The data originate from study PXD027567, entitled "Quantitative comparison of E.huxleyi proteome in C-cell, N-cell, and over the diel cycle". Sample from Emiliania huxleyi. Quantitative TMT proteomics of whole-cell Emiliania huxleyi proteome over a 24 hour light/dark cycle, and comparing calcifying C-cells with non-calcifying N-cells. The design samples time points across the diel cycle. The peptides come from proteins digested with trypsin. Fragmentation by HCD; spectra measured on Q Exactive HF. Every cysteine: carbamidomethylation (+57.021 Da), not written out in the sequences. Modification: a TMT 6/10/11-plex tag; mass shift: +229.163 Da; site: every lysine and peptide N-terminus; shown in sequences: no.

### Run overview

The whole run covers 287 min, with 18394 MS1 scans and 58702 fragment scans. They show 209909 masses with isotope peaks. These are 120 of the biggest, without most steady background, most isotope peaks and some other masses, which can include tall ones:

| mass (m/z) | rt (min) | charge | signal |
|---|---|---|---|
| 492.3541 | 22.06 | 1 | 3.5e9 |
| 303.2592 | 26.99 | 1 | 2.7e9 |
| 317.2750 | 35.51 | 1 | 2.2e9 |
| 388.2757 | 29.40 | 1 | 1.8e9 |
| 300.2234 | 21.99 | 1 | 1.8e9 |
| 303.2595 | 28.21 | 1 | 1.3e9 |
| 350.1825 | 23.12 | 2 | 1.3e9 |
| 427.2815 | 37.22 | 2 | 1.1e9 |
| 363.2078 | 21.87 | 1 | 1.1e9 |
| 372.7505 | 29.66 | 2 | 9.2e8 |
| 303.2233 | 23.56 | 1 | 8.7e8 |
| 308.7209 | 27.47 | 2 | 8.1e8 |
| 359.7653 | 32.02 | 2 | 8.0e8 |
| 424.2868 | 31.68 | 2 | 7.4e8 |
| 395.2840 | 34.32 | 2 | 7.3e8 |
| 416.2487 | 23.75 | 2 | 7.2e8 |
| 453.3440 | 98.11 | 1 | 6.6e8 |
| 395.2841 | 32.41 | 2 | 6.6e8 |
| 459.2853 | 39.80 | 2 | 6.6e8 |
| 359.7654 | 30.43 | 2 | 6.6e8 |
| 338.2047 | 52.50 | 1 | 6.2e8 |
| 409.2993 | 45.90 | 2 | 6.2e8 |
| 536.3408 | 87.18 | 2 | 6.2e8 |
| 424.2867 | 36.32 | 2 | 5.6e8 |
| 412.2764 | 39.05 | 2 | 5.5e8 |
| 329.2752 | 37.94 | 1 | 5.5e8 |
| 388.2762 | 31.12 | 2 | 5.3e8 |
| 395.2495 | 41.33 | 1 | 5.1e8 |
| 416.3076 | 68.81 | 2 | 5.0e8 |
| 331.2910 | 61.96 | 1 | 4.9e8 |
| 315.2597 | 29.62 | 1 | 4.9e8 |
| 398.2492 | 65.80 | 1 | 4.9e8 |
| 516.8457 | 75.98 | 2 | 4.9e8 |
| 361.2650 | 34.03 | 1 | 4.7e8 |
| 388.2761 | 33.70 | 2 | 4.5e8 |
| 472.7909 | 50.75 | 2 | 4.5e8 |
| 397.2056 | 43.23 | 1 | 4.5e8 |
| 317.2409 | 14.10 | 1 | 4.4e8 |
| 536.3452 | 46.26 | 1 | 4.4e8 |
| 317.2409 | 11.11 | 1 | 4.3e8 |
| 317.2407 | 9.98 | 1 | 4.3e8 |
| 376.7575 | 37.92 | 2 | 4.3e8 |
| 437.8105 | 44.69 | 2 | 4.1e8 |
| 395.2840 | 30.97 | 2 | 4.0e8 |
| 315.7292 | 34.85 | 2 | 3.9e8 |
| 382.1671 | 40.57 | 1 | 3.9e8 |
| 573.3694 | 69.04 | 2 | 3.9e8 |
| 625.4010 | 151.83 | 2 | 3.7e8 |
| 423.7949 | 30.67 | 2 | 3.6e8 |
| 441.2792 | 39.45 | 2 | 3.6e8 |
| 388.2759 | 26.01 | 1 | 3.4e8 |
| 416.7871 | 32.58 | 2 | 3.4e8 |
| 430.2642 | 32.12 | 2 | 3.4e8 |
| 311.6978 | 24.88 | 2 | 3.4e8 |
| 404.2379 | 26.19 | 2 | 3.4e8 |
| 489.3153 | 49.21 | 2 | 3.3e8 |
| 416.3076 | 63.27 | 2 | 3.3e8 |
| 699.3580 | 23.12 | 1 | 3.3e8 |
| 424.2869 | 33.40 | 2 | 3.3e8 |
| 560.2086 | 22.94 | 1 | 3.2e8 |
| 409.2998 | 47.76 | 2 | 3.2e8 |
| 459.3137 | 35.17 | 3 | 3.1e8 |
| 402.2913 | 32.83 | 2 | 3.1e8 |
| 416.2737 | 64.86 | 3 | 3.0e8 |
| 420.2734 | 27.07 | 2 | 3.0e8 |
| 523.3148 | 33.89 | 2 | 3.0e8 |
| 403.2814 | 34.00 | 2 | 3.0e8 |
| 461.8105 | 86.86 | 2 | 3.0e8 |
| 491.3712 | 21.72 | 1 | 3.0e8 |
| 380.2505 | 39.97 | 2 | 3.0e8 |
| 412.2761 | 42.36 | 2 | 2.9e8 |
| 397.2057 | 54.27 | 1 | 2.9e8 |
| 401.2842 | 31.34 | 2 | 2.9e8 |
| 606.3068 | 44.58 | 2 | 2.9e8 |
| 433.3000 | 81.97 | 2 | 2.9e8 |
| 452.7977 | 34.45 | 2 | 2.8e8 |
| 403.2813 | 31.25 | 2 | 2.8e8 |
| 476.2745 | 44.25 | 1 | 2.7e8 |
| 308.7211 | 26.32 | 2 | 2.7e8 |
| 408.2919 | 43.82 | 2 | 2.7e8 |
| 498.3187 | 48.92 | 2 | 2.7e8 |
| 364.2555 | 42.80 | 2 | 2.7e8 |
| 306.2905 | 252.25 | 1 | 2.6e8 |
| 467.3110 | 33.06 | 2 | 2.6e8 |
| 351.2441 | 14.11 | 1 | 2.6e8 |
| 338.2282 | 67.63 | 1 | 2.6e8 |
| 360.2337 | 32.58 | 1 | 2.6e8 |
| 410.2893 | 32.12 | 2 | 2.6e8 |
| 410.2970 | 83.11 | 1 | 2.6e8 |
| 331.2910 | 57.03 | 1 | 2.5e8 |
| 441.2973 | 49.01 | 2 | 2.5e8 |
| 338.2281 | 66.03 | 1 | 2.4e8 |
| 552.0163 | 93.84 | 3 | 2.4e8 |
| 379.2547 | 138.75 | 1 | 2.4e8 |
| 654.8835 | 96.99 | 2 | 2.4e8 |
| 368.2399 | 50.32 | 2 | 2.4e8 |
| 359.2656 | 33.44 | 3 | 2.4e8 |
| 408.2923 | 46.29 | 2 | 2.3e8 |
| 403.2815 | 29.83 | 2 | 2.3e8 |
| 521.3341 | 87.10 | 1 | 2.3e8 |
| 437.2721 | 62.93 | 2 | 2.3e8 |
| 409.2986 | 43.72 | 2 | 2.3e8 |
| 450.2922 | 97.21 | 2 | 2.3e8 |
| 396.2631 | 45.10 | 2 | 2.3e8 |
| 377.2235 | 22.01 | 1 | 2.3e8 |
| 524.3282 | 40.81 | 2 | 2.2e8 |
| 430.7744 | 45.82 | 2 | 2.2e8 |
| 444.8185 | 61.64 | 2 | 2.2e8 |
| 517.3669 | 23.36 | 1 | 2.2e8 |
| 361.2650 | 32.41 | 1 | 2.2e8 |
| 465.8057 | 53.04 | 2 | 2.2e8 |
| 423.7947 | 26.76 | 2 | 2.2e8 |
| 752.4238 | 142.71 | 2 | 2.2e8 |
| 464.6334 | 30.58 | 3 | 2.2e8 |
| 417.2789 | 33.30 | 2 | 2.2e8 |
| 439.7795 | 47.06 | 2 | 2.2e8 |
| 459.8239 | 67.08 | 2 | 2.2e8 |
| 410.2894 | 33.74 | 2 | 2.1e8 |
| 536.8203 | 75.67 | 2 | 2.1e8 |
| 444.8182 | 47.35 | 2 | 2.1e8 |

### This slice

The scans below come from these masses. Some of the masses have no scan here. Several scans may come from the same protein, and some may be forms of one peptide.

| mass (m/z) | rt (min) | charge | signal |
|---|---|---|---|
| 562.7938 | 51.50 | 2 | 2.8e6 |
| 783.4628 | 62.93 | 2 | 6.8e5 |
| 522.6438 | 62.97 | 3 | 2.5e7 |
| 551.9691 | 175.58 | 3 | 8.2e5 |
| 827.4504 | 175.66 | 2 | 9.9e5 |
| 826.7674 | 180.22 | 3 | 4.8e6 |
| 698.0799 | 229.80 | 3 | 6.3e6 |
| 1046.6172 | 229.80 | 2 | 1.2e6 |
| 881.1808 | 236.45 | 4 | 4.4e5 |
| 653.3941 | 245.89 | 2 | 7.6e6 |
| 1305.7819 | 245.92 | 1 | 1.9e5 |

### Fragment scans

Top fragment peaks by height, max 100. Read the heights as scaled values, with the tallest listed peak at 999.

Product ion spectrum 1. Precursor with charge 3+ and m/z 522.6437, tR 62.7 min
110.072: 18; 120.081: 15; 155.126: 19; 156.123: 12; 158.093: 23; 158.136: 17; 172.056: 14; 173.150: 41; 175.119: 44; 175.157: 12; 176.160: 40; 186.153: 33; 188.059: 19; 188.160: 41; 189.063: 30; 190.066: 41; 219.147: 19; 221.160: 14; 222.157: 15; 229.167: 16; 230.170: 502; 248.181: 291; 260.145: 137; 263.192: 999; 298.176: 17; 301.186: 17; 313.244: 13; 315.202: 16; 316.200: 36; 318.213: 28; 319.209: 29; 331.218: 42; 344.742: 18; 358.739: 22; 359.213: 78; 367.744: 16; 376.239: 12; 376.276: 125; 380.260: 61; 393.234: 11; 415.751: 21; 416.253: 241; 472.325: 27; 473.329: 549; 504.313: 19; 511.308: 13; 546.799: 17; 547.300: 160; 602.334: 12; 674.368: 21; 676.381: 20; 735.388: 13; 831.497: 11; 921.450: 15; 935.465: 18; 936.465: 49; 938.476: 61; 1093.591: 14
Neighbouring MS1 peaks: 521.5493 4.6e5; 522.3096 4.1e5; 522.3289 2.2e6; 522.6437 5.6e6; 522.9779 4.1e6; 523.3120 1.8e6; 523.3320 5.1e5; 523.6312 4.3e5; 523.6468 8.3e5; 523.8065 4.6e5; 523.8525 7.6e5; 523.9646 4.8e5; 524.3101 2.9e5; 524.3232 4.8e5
Proposed peptides:
* EKDFDPK (confidence 95%)
Source protein: Uncharacterized protein (EHUX00137_LOCUS43984, A0A7S3TTJ7)
Fragment assignments:
376.276	y1 +K
473.329	y2 +P
359.213	b1 +E
358.739	b2++ +K
831.497	b3 +D
416.253	b3++
1093.591	b5 +FD
547.300	b5++
331.218	a1
735.388	internal-KDFD
120.081	imm. F
230.170	whole tag

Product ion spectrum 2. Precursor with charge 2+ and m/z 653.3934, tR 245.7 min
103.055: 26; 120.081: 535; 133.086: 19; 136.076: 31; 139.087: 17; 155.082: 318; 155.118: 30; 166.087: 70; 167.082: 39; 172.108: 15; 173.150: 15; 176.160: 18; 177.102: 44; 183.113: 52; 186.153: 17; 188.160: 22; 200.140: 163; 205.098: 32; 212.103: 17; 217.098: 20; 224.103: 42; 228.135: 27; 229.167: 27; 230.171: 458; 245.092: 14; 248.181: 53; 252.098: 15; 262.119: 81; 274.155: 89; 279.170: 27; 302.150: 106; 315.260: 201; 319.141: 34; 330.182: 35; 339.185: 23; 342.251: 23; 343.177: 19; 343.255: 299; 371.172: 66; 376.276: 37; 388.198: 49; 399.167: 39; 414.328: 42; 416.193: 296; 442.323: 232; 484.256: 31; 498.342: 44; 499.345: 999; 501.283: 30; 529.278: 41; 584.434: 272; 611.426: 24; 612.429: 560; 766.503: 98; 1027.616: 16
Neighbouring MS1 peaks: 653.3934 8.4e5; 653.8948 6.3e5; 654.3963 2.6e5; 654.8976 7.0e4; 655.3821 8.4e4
Proposed peptides:
* IVGIPGFNIF (confidence 99%)
Source protein: Uncharacterized protein (EHUX00137_LOCUS43984, A0A7S3TTJ7)
Fragment assignments:
166.087	y1 +F
279.170	y2 +I
343.255	b1 +I
442.323	b2 +V
499.345	b3 +G
612.429	b4 +I
766.503	b6 +PG
1027.616	b8 +FN
315.260	a1
414.328	a2
584.434	a4
155.082	internal-PG
177.102	internal-GF-CO
200.140	internal-NI-CO
205.098	internal-GF
228.135	internal-NI
262.119	internal-FN
302.150	internal-PGF
319.141	internal-GFN
416.193	internal-PGFN
529.278	internal-PGFNI
120.081	imm. F
230.171	whole tag

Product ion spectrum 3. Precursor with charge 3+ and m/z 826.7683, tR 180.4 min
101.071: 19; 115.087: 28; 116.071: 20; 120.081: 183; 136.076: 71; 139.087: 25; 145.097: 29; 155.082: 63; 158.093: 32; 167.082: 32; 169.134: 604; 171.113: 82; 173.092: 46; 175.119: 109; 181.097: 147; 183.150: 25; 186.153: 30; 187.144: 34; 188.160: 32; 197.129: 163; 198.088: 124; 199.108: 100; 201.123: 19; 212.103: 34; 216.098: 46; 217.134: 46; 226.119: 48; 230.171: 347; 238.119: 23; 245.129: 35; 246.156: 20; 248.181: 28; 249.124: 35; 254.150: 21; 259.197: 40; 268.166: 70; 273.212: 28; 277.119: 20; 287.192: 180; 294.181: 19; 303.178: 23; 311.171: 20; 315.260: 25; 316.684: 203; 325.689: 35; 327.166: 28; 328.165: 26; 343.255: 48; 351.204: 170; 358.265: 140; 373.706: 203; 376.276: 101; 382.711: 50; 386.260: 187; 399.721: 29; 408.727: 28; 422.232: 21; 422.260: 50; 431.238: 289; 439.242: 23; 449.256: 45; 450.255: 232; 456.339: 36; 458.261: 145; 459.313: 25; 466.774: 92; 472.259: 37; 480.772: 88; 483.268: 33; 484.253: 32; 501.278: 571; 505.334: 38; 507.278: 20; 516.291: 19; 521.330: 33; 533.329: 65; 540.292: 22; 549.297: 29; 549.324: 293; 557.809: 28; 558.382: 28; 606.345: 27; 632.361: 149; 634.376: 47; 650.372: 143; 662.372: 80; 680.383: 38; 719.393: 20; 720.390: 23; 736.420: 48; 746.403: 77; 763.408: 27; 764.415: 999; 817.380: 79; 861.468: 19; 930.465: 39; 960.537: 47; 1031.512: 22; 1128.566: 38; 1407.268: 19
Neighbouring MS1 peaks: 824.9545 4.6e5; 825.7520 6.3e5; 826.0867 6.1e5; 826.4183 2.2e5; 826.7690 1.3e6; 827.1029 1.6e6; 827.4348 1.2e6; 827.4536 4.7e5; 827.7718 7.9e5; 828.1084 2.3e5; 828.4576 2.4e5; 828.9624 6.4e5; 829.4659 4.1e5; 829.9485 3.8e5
Proposed peptides:
* GYVTNPVATAFPTISNDPTGAR (confidence 99%)
Source protein: Uncharacterized protein (EHUX00137_LOCUS43984, A0A7S3TTJ7)
Fragment assignments:
175.119	y1 +R
246.156	y2 +A
303.178	y3 +G
501.278	y5 +PT
817.380	y8 +SND
930.465	y9 +I
1031.512	y10 +T
1128.566	y11 +P
287.192	b1 +G
450.255	b2 +Y
549.324	b3 +V
650.372	b4 +T
764.415	b5 +N
861.468	b6 +P
960.537	b7 +V
158.093	y1-NH3
483.268	y5-H2O
484.253	y5-NH3
632.361	b4-H2O
746.403	b5-H2O
259.197	a1
422.260	a2
521.330	a3
736.420	a5
145.097	internal-AT-CO
155.082	internal-AT-H2O
169.134	internal-PV-CO
171.113	internal-VA
173.092	internal-AT
181.097	internal-PT-H2O
197.129	internal-PV
198.088	internal-TN-H2O
199.108	internal-PT
201.123	internal-VT
212.103	internal-NP
216.098	internal-TN
217.134	internal-FP-CO
245.129	internal-FP
268.166	internal-PVA
311.171	internal-NPV
327.166	internal-PTGA
120.081	imm. F
136.076	imm. Y
230.171	whole tag

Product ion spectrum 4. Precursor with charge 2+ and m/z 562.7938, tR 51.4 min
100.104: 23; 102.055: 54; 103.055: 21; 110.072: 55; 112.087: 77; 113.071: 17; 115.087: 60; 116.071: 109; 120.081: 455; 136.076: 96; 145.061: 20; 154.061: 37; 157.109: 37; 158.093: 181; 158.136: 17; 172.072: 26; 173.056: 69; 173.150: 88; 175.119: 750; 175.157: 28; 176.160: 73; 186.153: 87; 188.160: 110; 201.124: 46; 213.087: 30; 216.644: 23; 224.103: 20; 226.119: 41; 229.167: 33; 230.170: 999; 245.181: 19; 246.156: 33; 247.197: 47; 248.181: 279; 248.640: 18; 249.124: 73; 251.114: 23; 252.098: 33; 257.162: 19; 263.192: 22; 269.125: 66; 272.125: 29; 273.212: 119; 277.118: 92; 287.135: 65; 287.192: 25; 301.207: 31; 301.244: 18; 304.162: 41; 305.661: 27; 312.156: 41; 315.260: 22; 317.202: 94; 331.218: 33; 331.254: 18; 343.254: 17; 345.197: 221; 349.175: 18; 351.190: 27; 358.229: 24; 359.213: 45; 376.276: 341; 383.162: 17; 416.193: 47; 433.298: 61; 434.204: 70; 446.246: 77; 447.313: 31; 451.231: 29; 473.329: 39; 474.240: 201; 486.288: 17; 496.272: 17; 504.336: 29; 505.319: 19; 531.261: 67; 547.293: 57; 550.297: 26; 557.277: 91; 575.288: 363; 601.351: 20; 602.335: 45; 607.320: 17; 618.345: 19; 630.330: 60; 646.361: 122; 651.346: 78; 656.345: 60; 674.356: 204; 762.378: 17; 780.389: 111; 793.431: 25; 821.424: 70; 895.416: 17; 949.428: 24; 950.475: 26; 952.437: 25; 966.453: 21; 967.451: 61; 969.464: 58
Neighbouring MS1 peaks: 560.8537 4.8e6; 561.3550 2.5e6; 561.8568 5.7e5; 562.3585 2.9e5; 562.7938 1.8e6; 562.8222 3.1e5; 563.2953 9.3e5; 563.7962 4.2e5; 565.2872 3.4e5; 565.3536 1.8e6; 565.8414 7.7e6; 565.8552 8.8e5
Proposed peptides:
* DETVFER (confidence 99%)
Source protein: Uncharacterized protein (EHUX00137_LOCUS43984, A0A7S3TTJ7)
Fragment assignments:
175.119	y1 +R
304.162	y2 +E
451.231	y3 +F
550.297	y4 +V
651.346	y5 +T
780.389	y6 +E
345.197	b1 +D
474.240	b2 +E
575.288	b3 +T
674.356	b4 +V
821.424	b5 +F
950.475	b6 +E
157.109	y1-H2O
158.093	y1-NH3
287.135	y2-NH3
434.204	y3-NH3
762.378	y6-H2O
557.277	b3-H2O
656.345	b4-H2O
317.202	a1
446.246	a2
547.293	a3
646.361	a4
793.431	a5
201.124	internal-TV
249.124	internal-FE-CO
277.118	internal-FE
102.055	imm. E
112.087	imm. R-NH3
120.081	imm. F
230.170	whole tag

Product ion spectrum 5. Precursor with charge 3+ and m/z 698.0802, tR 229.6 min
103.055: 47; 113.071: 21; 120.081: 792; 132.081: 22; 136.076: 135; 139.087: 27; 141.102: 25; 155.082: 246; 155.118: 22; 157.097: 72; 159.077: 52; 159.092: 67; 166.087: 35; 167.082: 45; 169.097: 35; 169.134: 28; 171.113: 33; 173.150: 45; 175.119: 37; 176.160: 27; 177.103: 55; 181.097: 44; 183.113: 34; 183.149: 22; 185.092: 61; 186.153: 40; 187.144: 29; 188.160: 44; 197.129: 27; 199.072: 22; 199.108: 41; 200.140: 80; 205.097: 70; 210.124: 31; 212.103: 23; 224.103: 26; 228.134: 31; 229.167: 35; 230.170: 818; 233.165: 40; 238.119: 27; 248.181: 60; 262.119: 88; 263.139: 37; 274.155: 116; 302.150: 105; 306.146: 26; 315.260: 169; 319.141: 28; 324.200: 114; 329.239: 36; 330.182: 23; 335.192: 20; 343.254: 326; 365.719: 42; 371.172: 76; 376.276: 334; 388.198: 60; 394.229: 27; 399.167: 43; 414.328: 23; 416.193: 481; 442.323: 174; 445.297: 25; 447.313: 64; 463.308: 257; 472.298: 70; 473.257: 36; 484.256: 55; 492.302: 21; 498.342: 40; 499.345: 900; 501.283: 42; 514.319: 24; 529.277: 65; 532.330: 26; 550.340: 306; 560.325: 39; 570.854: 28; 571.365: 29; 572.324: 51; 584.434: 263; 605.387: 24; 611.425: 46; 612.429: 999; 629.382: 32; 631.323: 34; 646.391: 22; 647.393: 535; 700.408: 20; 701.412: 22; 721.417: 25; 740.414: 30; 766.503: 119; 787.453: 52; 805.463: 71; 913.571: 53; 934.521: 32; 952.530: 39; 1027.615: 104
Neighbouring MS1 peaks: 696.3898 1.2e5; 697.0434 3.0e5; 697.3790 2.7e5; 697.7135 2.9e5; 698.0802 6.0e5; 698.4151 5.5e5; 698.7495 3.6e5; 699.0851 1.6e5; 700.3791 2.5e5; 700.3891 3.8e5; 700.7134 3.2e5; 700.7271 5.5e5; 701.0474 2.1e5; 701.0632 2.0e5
Compared with scan 2, the neutral mass is about 786.45 Da heavier. Recurring here: scan 2's b1, b2, b3, b4, b6 and b8. Shifted by that mass: that scan's y1 to 952.530 (y7 here).
Proposed peptides:
* IVGIPGFNIFGTPSSK (confidence 99%)
Source protein: Uncharacterized protein (EHUX00137_LOCUS43984, A0A7S3TTJ7)
Fragment assignments:
376.276	y1 +K
463.308	y2 +S
550.340	y3 +S
647.393	y4 +P
324.200	y4++
805.463	y6 +GT
952.530	y7 +F
343.254	b1 +I
442.323	b2 +V
499.345	b3 +G
612.429	b4 +I
766.503	b6 +PG
913.571	b7 +F
1027.615	b8 +N
445.297	y2-H2O
532.330	y3-H2O
629.382	y4-H2O
365.719	y5-H2O++
787.453	y6-H2O
394.229	y6-H2O++
934.521	y7-H2O
315.260	a1
414.328	a2
584.434	a4
155.082	internal-PG
157.097	internal-VG
159.077	internal-GT
167.082	internal-PS-H2O
171.113	internal-GI
177.103	internal-GF-CO
181.097	internal-TP-H2O
185.092	internal-PS
199.108	internal-TP
200.140	internal-NI-CO
205.097	internal-GF
228.134	internal-NI
262.119	internal-FN
302.150	internal-PGF
306.146	internal-FGT
319.141	internal-GFN
416.193	internal-PGFN
529.277	internal-PGFNI
120.081	imm. F
230.170	whole tag

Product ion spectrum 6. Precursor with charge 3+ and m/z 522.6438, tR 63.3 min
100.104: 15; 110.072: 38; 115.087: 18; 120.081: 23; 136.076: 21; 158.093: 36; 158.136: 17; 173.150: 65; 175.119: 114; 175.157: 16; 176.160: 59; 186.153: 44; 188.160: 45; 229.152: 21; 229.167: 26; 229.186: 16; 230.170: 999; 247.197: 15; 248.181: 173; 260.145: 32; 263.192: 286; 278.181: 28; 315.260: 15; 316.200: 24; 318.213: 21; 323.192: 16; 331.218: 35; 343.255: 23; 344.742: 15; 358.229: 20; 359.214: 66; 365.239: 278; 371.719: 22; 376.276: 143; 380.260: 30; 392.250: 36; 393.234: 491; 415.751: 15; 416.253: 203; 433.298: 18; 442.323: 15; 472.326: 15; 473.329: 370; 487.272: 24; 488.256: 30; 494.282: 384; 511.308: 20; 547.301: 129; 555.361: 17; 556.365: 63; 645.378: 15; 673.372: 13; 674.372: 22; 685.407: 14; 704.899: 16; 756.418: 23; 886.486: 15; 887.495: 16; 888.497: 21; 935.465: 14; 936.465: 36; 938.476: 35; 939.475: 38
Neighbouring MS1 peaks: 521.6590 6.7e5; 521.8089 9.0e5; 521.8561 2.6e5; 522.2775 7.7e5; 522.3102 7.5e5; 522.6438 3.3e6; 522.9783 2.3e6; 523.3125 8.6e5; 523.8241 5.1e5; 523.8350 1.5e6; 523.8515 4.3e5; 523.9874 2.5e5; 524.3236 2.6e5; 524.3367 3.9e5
The same precursor as scan 1. Shared peaks include that scan's b1, b3++, b5++, y1 and y2.
Proposed peptides:
* EKDFDPK (confidence 90%)
Source protein: Uncharacterized protein (EHUX00137_LOCUS43984, A0A7S3TTJ7)
Fragment assignments:
376.276	y1 +K
473.329	y2 +P
359.214	b1 +E
416.253	b3++ +KD
547.301	b5++ +FD
331.218	a1
120.081	imm. F
230.170	whole tag

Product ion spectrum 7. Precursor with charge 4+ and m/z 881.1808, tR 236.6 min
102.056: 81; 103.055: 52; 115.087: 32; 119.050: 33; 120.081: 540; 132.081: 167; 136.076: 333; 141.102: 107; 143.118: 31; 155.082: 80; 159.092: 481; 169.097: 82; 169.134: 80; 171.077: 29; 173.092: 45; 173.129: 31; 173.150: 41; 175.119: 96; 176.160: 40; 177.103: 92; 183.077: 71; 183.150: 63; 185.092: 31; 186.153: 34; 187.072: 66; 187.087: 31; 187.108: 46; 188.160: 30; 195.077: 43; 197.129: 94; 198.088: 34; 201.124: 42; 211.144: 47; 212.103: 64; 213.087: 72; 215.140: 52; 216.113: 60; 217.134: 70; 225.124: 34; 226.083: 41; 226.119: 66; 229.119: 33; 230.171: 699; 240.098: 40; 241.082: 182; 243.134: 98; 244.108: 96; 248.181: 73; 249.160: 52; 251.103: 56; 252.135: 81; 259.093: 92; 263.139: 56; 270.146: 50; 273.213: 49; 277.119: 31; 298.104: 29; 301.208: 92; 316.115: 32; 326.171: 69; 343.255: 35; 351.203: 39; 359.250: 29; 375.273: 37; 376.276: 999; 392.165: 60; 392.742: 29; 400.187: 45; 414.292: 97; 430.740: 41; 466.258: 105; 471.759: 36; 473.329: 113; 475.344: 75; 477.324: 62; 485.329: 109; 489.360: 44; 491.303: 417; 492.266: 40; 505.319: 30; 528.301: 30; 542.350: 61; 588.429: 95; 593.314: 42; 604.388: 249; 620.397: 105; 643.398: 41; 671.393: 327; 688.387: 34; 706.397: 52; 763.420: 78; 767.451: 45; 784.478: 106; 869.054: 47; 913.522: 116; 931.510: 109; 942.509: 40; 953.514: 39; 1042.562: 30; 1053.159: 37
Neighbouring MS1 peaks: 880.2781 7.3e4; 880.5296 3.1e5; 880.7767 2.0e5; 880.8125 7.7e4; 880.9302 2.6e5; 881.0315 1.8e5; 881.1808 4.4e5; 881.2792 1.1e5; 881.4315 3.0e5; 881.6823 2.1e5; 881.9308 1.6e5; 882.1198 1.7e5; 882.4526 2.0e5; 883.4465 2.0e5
Proposed peptides:
* ALAGELEEEGFENPFM(+15.99)SEVGWADYLDK as its M+1 isotope (confidence 90%)
* ALAGELEEEGFENPFMSEVGW(+15.99)ADYLDK as its M+1 isotope (confidence 5%)
Source protein: Uncharacterized protein (EHUX00137_LOCUS43984, A0A7S3TTJ7)
Fragment assignments for the leading candidate:
376.276	y1 +K
491.303	y2 +D
604.388	y3 +L
767.451	y4 +Y
953.514	y6 +AD
301.208	b1 +A
414.292	b2 +L
485.329	b3 +A
542.350	b4 +G
671.393	b5 +E
784.478	b6 +L
913.522	b7 +E
1042.562	b8 +E
359.250	y1-NH3
273.213	a1
643.398	a5
187.072	internal-GE
201.124	internal-EV-CO
212.103	internal-NP
215.140	internal-EL-CO
216.113	internal-GW-CO
225.124	internal-EL-H2O
229.119	internal-EV
241.082	internal-EE-H2O
243.134	internal-EL
244.108	internal-GW
259.093	internal-EE
277.119	internal-FE
298.104	internal-EEG-H2O
316.115	internal-EEG
392.165	internal-PFM(+15.99)
102.056	imm. E
120.081	imm. F
136.076	imm. Y
159.092	imm. W
230.171	whole tag

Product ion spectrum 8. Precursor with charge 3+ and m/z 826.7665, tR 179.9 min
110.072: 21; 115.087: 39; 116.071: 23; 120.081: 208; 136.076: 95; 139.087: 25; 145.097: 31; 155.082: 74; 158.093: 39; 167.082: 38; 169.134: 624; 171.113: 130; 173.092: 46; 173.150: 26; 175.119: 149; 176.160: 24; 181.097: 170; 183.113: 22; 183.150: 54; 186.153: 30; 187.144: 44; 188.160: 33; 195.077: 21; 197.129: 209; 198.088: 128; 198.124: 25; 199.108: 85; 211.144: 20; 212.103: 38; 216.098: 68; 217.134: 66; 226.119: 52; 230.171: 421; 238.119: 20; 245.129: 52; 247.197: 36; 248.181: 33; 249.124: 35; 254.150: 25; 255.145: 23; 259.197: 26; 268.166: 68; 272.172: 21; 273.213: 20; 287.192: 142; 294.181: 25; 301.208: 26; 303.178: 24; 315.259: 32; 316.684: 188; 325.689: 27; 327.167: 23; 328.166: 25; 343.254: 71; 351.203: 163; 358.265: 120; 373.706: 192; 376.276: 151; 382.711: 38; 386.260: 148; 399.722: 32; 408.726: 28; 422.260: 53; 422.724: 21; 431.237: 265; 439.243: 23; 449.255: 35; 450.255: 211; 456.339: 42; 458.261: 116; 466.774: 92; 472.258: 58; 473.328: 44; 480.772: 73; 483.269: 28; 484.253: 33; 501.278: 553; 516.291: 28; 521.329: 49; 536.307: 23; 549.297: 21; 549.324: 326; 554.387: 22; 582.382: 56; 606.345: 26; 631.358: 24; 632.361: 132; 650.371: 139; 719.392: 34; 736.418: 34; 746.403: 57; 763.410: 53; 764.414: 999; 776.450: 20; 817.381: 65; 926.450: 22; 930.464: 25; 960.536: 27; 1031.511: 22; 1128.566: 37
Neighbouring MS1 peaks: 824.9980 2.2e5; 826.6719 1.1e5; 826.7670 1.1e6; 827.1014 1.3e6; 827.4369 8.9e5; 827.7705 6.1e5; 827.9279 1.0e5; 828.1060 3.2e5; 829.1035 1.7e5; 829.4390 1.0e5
The same precursor as scan 3. The peaks in common include scan 3's b7, y1, y3, y5, y8, y9, y10 and y11.
Proposed peptides:
* GYVTNPVATAFPTISNDPTGAR (confidence 99%)
Source protein: Uncharacterized protein (EHUX00137_LOCUS43984, A0A7S3TTJ7)
Fragment assignments:
175.119	y1 +R
303.178	y3 +GA
501.278	y5 +PT
817.381	y8 +SND
930.464	y9 +I
1031.511	y10 +T
1128.566	y11 +P
287.192	b1 +G
450.255	b2 +Y
549.324	b3 +V
650.371	b4 +T
764.414	b5 +N
960.536	b7 +PV
158.093	y1-NH3
483.269	y5-H2O
484.253	y5-NH3
632.361	b4-H2O
746.403	b5-H2O
259.197	a1
422.260	a2
521.329	a3
736.418	a5
268.166	internal-PVA
327.167	internal-PTGA
120.081	imm. F
136.076	imm. Y
230.171	whole tag

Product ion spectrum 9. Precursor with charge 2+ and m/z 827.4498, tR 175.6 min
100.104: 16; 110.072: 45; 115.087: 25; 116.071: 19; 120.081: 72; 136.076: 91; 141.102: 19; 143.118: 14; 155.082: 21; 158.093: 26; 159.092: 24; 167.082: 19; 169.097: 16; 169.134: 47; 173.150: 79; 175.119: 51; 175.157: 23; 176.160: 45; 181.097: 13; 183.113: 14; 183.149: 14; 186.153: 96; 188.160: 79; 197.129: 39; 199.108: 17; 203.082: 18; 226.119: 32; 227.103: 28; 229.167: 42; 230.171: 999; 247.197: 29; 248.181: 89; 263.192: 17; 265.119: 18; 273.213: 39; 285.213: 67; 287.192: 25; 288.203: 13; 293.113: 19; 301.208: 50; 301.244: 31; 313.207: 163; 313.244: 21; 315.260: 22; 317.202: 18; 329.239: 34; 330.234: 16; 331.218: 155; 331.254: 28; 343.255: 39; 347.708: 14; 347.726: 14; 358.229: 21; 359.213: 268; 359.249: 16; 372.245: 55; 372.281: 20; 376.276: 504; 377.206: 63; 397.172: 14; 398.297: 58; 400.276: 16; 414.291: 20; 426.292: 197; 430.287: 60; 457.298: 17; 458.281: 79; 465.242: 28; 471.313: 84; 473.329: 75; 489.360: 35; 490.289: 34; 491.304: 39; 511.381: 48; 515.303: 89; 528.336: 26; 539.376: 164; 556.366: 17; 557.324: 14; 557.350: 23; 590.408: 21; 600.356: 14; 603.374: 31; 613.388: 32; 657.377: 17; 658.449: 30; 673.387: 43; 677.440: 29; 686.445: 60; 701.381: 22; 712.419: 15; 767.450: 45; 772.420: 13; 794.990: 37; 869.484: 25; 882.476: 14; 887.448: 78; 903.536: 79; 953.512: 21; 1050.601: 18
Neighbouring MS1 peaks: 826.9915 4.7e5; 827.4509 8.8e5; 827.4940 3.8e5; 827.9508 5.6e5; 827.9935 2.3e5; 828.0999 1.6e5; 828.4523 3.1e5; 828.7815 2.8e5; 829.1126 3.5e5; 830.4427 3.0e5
Proposed peptides:
* EVGWADYLDK (confidence 99%)
Source protein: Uncharacterized protein (EHUX00137_LOCUS43984, A0A7S3TTJ7)
Fragment assignments:
376.276	y1 +K
491.304	y2 +D
767.450	y4 +YL
882.476	y5 +D
953.512	y6 +A
359.213	b1 +E
458.281	b2 +V
515.303	b3 +G
701.381	b4 +W
772.420	b5 +A
887.448	b6 +D
359.249	y1-NH3
331.218	a1
430.287	a2
673.387	a4
136.076	imm. Y
159.092	imm. W
230.171	whole tag

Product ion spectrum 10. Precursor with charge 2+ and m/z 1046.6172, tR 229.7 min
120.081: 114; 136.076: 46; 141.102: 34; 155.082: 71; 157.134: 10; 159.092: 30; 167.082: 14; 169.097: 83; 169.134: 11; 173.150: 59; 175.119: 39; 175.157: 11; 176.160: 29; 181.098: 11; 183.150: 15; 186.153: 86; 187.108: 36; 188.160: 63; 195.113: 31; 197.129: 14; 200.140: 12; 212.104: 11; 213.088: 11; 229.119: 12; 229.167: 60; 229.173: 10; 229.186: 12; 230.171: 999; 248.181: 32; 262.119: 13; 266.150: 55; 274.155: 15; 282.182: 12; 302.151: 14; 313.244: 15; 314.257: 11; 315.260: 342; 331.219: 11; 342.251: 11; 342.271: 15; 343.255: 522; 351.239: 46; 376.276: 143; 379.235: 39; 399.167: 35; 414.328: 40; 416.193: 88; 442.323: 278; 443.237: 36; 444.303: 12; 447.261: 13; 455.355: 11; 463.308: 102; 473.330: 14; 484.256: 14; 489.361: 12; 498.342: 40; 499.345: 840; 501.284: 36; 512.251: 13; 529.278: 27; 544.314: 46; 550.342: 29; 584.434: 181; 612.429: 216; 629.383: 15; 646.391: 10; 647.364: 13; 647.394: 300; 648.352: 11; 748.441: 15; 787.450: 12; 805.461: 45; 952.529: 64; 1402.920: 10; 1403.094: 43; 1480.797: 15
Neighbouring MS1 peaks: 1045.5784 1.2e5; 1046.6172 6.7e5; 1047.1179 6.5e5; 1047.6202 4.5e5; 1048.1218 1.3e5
The same neutral mass as scan 5, at another charge and at about the same time. The peaks in common include that scan's b3, b4, y1, y2, y3, y4, y6 and y7.
Proposed peptides:
* IVGIPGFNIFGTPSSK (confidence 99%)
Source protein: Uncharacterized protein (EHUX00137_LOCUS43984, A0A7S3TTJ7)
Fragment assignments:
376.276	y1 +K
463.308	y2 +S
550.342	y3 +S
647.394	y4 +P
748.441	y5 +T
805.461	y6 +G
952.529	y7 +F
1480.797	y12
343.255	b1 +I
442.323	b2 +V
499.345	b3 +G
612.429	b4 +I
629.383	y4-H2O
787.450	y6-H2O
315.260	a1
414.328	a2
584.434	a4
155.082	internal-PG
262.119	internal-FN
302.151	internal-PGF
416.193	internal-PGFN
529.278	internal-PGFNI
120.081	imm. F
230.171	whole tag

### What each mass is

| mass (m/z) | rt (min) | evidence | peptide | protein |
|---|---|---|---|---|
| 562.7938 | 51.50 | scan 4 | DETVFER | Uncharacterized protein (A0A7S3TTJ7) |
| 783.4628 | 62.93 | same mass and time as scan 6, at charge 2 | EKDFDPK | Uncharacterized protein (A0A7S3TTJ7) |
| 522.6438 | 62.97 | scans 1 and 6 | EKDFDPK | Uncharacterized protein (A0A7S3TTJ7) |
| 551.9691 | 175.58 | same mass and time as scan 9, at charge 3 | EVGWADYLDK | Uncharacterized protein (A0A7S3TTJ7) |
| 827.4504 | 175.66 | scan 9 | EVGWADYLDK | Uncharacterized protein (A0A7S3TTJ7) |
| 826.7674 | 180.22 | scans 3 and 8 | GYVTNPVATAFPTISNDPTGAR | Uncharacterized protein (A0A7S3TTJ7) |
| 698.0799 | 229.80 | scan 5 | IVGIPGFNIFGTPSSK | Uncharacterized protein (A0A7S3TTJ7) |
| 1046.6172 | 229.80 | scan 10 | IVGIPGFNIFGTPSSK | Uncharacterized protein (A0A7S3TTJ7) |
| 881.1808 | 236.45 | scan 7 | ALAGELEEEGFENPFM(+15.99)SEVGWADYLDK as its M+1 isotope (site uncertain) | Uncharacterized protein (A0A7S3TTJ7) |
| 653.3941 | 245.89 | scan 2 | IVGIPGFNIF | Uncharacterized protein (A0A7S3TTJ7) |
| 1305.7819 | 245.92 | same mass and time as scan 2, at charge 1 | IVGIPGFNIF | Uncharacterized protein (A0A7S3TTJ7) |

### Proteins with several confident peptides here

- Scans 1, 2, 3, 4, 5, 6, 7, 8, 9 and 10: 7 peptides of Uncharacterized protein (EHUX00137_LOCUS43984, A0A7S3TTJ7). These scans cover residues 43-76, 117-138, 156-162 and 165-180 of its 191 residues.